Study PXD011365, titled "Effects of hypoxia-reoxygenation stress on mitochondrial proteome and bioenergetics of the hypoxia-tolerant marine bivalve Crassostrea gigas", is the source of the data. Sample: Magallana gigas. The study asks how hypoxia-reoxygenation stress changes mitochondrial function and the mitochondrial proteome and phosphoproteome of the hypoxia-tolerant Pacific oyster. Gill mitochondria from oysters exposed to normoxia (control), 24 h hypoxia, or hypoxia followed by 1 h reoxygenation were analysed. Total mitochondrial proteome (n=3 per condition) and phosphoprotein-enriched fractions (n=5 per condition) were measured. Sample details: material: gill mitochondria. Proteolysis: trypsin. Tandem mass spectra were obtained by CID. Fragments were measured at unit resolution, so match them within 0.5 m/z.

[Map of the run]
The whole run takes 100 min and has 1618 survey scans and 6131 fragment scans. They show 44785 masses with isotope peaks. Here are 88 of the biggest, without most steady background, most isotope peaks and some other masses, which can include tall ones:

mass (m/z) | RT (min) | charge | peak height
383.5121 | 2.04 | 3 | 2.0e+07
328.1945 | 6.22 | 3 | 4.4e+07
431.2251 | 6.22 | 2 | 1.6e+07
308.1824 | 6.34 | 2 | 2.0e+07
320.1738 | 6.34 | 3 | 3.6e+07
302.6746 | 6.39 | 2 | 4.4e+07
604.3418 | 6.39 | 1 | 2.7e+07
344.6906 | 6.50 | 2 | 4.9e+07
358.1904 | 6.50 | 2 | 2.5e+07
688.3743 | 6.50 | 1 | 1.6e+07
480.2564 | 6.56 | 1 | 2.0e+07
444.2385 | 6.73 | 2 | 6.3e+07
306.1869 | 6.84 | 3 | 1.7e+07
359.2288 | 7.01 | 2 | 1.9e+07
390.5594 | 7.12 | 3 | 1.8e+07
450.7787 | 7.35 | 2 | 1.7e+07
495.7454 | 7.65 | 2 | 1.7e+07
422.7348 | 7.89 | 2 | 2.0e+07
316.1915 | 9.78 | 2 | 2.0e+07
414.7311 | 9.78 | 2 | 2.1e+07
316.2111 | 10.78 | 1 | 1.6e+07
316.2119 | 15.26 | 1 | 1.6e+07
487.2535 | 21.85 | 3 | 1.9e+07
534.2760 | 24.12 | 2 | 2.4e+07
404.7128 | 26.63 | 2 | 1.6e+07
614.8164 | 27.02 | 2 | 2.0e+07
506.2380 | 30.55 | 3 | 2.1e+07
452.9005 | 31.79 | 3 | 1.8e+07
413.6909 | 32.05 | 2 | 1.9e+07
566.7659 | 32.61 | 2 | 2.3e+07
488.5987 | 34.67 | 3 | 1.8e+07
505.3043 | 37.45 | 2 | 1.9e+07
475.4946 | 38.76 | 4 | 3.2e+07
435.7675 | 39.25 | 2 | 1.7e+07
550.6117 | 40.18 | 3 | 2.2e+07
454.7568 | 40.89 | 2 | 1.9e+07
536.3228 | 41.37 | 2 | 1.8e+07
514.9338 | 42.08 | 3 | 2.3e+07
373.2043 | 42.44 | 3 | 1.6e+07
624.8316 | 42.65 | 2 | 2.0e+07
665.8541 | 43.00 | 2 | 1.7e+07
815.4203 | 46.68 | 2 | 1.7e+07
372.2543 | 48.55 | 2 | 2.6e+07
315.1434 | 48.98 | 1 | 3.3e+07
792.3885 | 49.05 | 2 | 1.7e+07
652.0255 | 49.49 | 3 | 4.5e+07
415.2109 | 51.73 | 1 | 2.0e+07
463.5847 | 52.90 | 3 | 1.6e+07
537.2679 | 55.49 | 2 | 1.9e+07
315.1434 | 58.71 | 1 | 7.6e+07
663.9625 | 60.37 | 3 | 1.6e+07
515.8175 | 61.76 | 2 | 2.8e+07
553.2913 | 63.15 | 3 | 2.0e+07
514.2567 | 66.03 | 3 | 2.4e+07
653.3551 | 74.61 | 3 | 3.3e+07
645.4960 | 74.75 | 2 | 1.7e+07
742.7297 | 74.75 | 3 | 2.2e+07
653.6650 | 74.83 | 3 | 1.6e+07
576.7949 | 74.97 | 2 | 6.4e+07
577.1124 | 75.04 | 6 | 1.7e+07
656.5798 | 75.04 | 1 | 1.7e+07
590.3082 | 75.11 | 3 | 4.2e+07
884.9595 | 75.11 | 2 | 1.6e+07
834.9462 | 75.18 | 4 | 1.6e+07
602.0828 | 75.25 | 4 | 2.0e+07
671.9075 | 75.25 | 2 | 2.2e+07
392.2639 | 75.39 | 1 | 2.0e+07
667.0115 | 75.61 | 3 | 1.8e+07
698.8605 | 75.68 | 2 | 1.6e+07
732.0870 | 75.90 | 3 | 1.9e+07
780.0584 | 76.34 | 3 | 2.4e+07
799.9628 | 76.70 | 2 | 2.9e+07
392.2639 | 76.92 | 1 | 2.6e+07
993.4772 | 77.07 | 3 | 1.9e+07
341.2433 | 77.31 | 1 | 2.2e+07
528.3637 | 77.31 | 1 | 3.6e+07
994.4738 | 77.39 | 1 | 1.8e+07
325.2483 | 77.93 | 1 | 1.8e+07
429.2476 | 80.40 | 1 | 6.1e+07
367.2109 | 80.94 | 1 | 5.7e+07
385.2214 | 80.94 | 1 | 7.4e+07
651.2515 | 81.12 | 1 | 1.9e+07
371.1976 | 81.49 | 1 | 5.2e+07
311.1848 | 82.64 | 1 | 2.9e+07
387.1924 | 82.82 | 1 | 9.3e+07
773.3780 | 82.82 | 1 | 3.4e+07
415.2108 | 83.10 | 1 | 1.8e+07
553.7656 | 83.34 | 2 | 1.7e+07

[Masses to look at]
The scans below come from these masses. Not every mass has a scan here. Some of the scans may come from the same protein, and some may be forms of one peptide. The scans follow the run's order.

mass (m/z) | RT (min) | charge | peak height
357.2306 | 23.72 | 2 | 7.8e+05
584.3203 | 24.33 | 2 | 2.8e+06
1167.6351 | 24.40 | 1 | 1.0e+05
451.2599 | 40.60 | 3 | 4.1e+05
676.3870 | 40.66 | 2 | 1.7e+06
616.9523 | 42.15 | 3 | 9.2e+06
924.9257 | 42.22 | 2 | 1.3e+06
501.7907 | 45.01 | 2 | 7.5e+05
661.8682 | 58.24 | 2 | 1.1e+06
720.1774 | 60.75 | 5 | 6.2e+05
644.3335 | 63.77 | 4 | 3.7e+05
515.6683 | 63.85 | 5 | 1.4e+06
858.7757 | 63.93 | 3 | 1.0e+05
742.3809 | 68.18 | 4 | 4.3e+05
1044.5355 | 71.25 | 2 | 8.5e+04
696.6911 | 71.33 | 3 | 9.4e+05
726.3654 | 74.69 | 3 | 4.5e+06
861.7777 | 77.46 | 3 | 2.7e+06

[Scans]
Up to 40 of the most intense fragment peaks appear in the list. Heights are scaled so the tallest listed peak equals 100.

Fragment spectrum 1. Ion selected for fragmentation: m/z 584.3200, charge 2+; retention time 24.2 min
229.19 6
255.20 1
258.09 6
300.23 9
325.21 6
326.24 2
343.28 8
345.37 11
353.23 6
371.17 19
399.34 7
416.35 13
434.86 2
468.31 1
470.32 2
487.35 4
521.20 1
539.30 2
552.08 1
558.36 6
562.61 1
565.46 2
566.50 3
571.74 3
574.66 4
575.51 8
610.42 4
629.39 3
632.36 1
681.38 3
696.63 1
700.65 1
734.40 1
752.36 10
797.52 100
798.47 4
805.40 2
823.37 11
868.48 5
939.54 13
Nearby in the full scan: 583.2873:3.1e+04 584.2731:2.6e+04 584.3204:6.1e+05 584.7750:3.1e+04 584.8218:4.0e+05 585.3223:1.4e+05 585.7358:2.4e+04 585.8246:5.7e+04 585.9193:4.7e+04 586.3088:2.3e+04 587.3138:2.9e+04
First choice: LDAAPAAAAAPTK
ID confidence: 99%
From: NAD(P) transhydrogenase, mitochondrial (CGI_10012611, K1QU53, Magallana gigas)
Fragment matches: 797.52 (y9), 371.17 (b4), 939.54 (y11), 416.35 (y4), 823.37 (b10), 345.37 (y3), 752.36 (b9), 300.23 (b3), 343.28 (a4), 575.51 (parent-H2O++), 558.36 (y6), 353.23 (b4-H2O), 229.19 (b2), 868.48 (y10), 487.35 (y5), 610.42 (b7), 798.47 (y9 isotope), 681.38 (b8), 629.39 (y7), 539.30 (b6), 734.40 (b9-H2O), 468.31 (b5)

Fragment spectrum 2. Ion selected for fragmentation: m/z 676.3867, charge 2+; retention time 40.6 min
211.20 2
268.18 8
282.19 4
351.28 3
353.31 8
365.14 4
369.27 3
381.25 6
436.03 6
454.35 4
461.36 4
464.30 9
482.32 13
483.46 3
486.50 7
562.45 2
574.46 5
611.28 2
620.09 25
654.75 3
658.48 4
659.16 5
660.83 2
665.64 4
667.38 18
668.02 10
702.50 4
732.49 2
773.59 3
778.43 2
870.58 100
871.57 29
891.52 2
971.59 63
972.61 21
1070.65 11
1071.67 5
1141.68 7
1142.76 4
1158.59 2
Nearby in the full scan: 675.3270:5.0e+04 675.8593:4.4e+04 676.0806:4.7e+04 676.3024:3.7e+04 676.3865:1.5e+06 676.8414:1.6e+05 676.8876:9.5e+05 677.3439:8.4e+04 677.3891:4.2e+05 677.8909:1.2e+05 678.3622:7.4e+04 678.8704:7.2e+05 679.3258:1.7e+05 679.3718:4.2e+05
First choice: LPAVTPAQIQSAR
ID confidence: 99%
From: Radial spoke head protein 4-like protein A (CGI_10022074, K1RSP5, Magallana gigas)
Fragment matches: 870.58 (y8), 971.59 (y9), 871.57 (y8 isotope), 620.09 (y12++), 972.61 (y9 isotope), 667.38 (parent-H2O++), 482.32 (b5), 1070.65 (y10), 464.30 (b5-H2O), 353.31 (a4), 1141.68 (y11), 486.50 (y9++), 381.25 (b4), 436.03 (y8++), 574.46 (y5), 1071.67 (y10 isotope), 461.36 (y4), 282.19 (b3), 1142.76 (y11 isotope), 702.50 (y6), 454.35 (a5), 773.59 (y7), 483.46 (b5 isotope), 778.43 (b8), 211.20 (b2), 891.52 (b9)

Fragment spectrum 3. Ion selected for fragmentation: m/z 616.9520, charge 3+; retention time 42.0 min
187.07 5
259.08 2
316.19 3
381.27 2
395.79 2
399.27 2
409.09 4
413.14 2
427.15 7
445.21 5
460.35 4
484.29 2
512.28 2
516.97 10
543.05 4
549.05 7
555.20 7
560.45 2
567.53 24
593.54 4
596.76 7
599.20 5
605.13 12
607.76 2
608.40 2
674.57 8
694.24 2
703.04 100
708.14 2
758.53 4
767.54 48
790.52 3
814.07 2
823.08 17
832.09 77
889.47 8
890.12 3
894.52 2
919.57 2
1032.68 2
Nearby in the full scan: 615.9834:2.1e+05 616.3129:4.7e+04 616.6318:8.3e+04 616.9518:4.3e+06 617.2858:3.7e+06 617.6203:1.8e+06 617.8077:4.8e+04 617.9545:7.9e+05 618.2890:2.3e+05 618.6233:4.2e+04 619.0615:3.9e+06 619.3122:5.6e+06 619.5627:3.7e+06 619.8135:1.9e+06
First choice: ADEEGDVTLEDDIGKSR
ID confidence: 99%
From: Histidine kinase/HSP90-like ATPase domain-containing protein (A0A8W8LXQ1, Magallana gigas)
Fragment matches: 703.04 (y13++), 832.09 (y15++), 767.54 (y14++), 567.53 (y10++), 823.08 (y15-H2O++), 516.97 (y9++), 674.57 (y12++), 889.47 (y16++), 427.15 (b4-H2O), 599.20 (b6-H2O), 445.21 (b4), 187.07 (b2), 758.53 (y14-H2O++), 460.35 (y8++), 790.52 (y7), 316.19 (b3), 560.45 (y5), 919.57 (y8), 1032.68 (y9)

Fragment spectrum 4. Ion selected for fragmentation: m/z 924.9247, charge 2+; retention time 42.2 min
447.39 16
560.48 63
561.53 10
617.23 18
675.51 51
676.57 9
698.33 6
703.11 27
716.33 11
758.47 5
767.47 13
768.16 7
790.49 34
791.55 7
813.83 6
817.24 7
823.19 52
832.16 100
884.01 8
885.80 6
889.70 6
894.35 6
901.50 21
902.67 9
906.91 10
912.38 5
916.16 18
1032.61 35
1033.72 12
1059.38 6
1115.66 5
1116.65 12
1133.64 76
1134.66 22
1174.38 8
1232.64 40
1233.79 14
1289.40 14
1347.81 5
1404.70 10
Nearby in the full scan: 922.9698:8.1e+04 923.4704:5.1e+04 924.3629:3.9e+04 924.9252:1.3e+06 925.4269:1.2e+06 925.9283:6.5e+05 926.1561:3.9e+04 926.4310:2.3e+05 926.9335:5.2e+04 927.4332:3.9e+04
The same neutral mass as scan 3, at another charge and at about the same time. Shared peaks include that scan's y5, y7, y9, y13++, y14++, y15++ and y16++.
First choice: ADEEGDVTLEDDIGKSR
ID confidence: 99%
From: Histidine kinase/HSP90-like ATPase domain-containing protein (A0A8W8LXQ1, Magallana gigas)
Fragment matches: 832.16 (y15++), 1133.64 (y10), 560.48 (y5), 823.19 (y15-H2O++), 675.51 (y6), 1232.64 (y11), 1032.61 (y9), 790.49 (y7), 703.11 (y13++), 1134.66 (y10 isotope), 901.50 (y8-H2O), 916.16 (parent-H2O++), 617.23 (b6), 447.39 (y4), 1233.79 (y11 isotope), 1289.40 (b12), 767.47 (y14++), 1116.65 (y10-NH3), 1033.72 (y9 isotope), 716.33 (b7), 561.53 (y5 isotope), 1404.70 (y13), 676.57 (y6 isotope), 902.67 (y8-H2O isotope), 1174.38 (b11), 791.55 (y7 isotope), 817.24 (b8), 1059.38 (b10), 889.70 (y16++), 698.33 (b7-H2O), 1347.81 (y12), 758.47 (y14-H2O++), 1115.66 (y10-H2O), 912.38 (b9-H2O)

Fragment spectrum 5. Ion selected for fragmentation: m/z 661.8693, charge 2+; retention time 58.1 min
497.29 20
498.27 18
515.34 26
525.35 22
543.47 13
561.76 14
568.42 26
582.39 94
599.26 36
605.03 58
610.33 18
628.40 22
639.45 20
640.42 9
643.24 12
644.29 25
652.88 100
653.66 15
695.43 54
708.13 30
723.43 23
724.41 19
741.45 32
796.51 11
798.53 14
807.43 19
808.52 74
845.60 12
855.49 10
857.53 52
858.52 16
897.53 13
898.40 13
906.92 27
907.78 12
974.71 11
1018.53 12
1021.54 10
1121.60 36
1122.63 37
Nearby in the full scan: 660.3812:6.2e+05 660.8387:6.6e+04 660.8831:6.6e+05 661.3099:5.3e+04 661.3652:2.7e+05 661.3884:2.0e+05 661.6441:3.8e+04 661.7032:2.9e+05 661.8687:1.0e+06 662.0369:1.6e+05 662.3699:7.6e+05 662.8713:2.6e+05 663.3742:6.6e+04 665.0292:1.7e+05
First choice: SLTNVILGGYGTK
ID confidence: 99%
From: NAD(P) transhydrogenase, mitochondrial (CGI_10012611, K1QU53, Magallana gigas)
Fragment matches: 652.88 (parent-H2O++), 582.39 (y6), 808.52 (y8), 695.43 (y7), 1122.63 (y11), 741.45 (b7), 515.34 (b5), 723.43 (b7-H2O), 525.35 (y5), 628.40 (b6), 497.29 (b5-H2O), 610.33 (b6-H2O), 798.53 (b8), 1018.53 (b10), 1021.54 (y10), 855.49 (b9)

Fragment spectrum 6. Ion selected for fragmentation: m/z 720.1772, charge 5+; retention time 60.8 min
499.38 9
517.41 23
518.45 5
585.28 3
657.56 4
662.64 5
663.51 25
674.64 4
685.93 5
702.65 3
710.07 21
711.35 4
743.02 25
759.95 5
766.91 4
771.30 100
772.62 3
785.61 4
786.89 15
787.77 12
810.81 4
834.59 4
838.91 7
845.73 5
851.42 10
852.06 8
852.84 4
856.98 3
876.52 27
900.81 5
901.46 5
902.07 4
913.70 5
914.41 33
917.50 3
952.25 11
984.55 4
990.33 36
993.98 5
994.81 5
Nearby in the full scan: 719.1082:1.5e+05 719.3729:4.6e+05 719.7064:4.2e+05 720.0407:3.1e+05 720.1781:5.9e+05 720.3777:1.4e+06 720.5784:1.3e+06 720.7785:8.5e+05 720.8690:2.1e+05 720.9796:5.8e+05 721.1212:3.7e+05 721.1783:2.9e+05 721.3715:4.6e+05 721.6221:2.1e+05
First choice: IKADKDNHVLHVTDTGIGMTHNDLINNLGTIAR
ID confidence: 90%
From: Histidine kinase/HSP90-like ATPase domain-containing protein (A0A8W8LXQ1, Magallana gigas)
Fragment matches: 990.33 (b27+++), 876.52 (b24+++), 743.02 (y21+++), 517.41 (y5), 952.25 (b26+++), 499.38 (y5-H2O), 518.45 (y5 isotope)

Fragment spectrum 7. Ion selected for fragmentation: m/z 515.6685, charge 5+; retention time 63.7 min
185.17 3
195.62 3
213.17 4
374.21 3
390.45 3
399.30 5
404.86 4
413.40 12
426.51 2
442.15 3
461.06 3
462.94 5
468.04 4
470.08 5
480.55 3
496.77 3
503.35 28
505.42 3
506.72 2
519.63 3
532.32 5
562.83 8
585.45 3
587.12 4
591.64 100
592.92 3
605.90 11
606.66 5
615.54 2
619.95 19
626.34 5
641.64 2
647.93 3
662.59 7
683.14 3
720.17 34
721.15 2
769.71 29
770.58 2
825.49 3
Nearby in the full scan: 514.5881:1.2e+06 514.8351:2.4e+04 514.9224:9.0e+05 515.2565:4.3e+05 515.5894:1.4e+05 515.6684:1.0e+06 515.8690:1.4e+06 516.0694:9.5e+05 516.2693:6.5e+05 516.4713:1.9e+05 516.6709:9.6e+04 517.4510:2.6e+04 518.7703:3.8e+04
First choice: VLDERPNNVVDIFEDVSKDSKR
ID confidence: 99%
From: Radial spoke head protein 4-like protein A (CGI_10022074, K1RSP5, Magallana gigas)
Fragment matches: 720.17 (y12++), 769.71 (y13++), 605.90 (y10++), 662.59 (y11++), 626.34 (b11++), 213.17 (b2), 185.17 (a2), 683.14 (b12++), 505.42 (y4), 390.45 (y3)

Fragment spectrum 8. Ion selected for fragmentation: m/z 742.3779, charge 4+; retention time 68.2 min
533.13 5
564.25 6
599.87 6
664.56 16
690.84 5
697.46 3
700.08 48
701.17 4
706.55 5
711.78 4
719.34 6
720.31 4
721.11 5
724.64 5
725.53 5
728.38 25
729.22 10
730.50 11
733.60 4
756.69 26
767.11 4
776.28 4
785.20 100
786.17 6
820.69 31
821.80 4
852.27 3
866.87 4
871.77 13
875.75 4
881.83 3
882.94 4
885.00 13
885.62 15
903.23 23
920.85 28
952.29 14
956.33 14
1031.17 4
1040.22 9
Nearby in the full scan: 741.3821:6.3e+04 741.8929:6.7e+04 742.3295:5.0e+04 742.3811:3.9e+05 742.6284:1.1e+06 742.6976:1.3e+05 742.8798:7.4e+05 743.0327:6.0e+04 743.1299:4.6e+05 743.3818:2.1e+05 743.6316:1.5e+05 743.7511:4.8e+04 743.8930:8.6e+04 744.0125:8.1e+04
First choice: M[Oxidation]KPGSVIVDLAAEAGGNFETTRPGELYK
ID confidence: 90%
From: NAD(P) transhydrogenase, mitochondrial (CGI_10012611, K1QU53, Magallana gigas)
Fragment matches: 785.20 (y14++), 700.08 (b14++), 820.69 (y15++), 920.85 (y17++), 756.69 (b16++ or y13++), 728.38 (b15++), 664.56 (b13++), 952.29 (b19++), 956.33 (y18++), 885.00 (y16++), 706.55 (y6)

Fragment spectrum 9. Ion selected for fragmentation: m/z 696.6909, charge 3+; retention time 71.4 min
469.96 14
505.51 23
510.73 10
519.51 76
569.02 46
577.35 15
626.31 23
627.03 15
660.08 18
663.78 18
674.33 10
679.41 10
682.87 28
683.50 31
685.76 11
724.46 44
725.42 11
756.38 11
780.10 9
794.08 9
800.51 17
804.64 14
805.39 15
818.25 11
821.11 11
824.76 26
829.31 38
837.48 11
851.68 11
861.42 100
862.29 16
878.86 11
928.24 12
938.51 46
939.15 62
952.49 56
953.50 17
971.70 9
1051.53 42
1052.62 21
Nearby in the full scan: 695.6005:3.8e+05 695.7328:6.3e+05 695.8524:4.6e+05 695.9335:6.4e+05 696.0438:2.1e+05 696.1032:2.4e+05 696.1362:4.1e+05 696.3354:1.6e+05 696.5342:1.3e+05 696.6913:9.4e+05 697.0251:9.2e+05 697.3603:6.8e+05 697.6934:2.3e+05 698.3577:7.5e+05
First choice: VLDERPNNVVDIFEDVSK
ID confidence: 99%
From: Radial spoke head protein 4-like protein A (CGI_10022074, K1RSP5, Magallana gigas)
Fragment matches: 519.51 (b9++), 952.49 (y8), 938.51 (b8 or y16++), 569.02 (b10++), 724.46 (y6), 1051.53 (y9), 682.87 (b12++), 626.31 (b11++ or y16+++), 1052.62 (y9 isotope), 953.50 (y8 isotope), 577.35 (y5), 469.96 (b8++), 928.24 (b16++), 725.42 (y6 isotope), 837.48 (y7), 756.38 (b13++), 821.11 (b14++), 971.70 (b17++)

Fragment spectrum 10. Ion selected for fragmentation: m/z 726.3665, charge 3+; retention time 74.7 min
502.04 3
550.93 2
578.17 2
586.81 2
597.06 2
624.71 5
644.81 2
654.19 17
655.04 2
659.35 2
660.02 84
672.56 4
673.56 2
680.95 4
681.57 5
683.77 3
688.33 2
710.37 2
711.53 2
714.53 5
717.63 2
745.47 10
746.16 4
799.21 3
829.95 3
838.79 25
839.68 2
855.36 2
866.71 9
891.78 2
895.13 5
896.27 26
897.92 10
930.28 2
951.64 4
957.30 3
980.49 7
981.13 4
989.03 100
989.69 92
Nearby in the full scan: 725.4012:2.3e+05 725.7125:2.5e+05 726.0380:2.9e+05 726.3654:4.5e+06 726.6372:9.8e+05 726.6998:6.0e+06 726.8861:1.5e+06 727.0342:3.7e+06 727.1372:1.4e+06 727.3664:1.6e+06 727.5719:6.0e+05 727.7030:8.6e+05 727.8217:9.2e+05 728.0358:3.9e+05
First choice: TVWDWELM[Oxidation]NSVKPIWTR
ID confidence: 99%
From: Histidine kinase/HSP90-like ATPase domain-containing protein (A0A8W8LXQ1, Magallana gigas)
Fragment matches: 989.03 (y15++), 660.02 (y15+++), 896.27 (y14++), 838.79 (y13++), 745.47 (y12++), 951.64 (b15++), 688.33 (b5), 550.93 (y9++)

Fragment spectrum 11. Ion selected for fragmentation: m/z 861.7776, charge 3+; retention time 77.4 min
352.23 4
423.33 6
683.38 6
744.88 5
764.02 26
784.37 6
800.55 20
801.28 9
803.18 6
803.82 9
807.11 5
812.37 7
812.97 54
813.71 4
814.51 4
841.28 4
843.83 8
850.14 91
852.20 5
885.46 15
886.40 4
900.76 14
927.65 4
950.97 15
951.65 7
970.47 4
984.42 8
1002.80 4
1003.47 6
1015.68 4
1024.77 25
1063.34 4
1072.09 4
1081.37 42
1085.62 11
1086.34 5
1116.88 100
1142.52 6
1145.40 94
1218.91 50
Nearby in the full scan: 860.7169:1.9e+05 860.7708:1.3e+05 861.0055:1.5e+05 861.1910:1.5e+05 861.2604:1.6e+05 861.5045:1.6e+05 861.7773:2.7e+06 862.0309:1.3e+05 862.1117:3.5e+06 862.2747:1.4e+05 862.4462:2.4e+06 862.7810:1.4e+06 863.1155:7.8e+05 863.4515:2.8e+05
First choice: DGQITEATDAKLKEVVTTFLAGFE
ID confidence: 99%
From: ATP synthase subunit alpha (CGI_10024501, K1R6Z7, Magallana gigas)
Fragment matches: 1116.88 (b21++), 1145.40 (b22++), 850.14 (b16++), 812.97 (b23+++), 1218.91 (b23++), 1081.37 (b20++), 764.02 (b22+++), 1024.77 (b19++), 800.55 (b15++), 885.46 (y8), 950.97 (b18++), 900.76 (b17++), 1085.62 (y20++), 984.42 (b10-H2O or y9), 423.33 (y4), 784.37 (y7), 683.38 (y6), 352.23 (y3), 1072.09 (b20-H2O++), 886.40 (y8 isotope), 1015.68 (b19-H2O++), 970.47 (y18++)

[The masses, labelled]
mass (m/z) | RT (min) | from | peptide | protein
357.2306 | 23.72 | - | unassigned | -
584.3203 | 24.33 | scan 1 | LDAAPAAAAAPTK | NAD(P) transhydrogenase, mitochondrial (K1QU53)
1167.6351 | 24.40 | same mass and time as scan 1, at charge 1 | LDAAPAAAAAPTK | NAD(P) transhydrogenase, mitochondrial (K1QU53)
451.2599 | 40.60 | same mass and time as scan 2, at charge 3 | LPAVTPAQIQSAR | Radial spoke head protein 4-like protein A (K1RSP5)
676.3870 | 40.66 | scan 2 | LPAVTPAQIQSAR | Radial spoke head protein 4-like protein A (K1RSP5)
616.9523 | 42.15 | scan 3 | ADEEGDVTLEDDIGKSR | Histidine kinase/HSP90-like ATPase domain-containing protein (A0A8W8LXQ1)
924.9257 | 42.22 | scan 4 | ADEEGDVTLEDDIGKSR | Histidine kinase/HSP90-like ATPase domain-containing protein (A0A8W8LXQ1)
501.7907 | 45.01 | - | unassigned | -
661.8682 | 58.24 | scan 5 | SLTNVILGGYGTK | NAD(P) transhydrogenase, mitochondrial (K1QU53)
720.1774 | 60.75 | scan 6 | IKADKDNHVLHVTDTGIGMTHNDLINNLGTIAR | Histidine kinase/HSP90-like ATPase domain-containing protein (A0A8W8LXQ1)
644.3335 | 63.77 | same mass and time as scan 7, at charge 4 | VLDERPNNVVDIFEDVSKDSKR | Radial spoke head protein 4-like protein A (K1RSP5)
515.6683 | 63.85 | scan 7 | VLDERPNNVVDIFEDVSKDSKR | Radial spoke head protein 4-like protein A (K1RSP5)
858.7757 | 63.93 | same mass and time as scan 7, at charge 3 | VLDERPNNVVDIFEDVSKDSKR | Radial spoke head protein 4-like protein A (K1RSP5)
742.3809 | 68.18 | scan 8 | M[Oxidation]KPGSVIVDLAAEAGGNFETTRPGELYK | NAD(P) transhydrogenase, mitochondrial (K1QU53)
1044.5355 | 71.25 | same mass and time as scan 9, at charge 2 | VLDERPNNVVDIFEDVSK | Radial spoke head protein 4-like protein A (K1RSP5)
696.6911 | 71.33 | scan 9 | VLDERPNNVVDIFEDVSK | Radial spoke head protein 4-like protein A (K1RSP5)
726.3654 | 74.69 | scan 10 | TVWDWELM[Oxidation]NSVKPIWTR | Histidine kinase/HSP90-like ATPase domain-containing protein (A0A8W8LXQ1)
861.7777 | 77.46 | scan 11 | DGQITEATDAKLKEVVTTFLAGFE | ATP synthase subunit alpha (K1R6Z7)

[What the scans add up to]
- Scans 1, 5 and 8: 3 peptides of NAD(P) transhydrogenase, mitochondrial (CGI_10012611, K1QU53, Magallana gigas). These scans cover residues 530-557, 627-639 and 1065-1077 of its 1269 residues.
- Scans 2, 7 and 9: 3 peptides of Radial spoke head protein 4-like protein A (CGI_10022074, K1RSP5, Magallana gigas). These scans cover residues 46-67 and 255-267 of its 543 residues.
- Scans 3, 4, 6 and 10: 3 peptides of Histidine kinase/HSP90-like ATPase domain-containing protein (A0A8W8LXQ1, Magallana gigas). These scans cover residues 23-39, 136-168 and 333-349 of its 797 residues.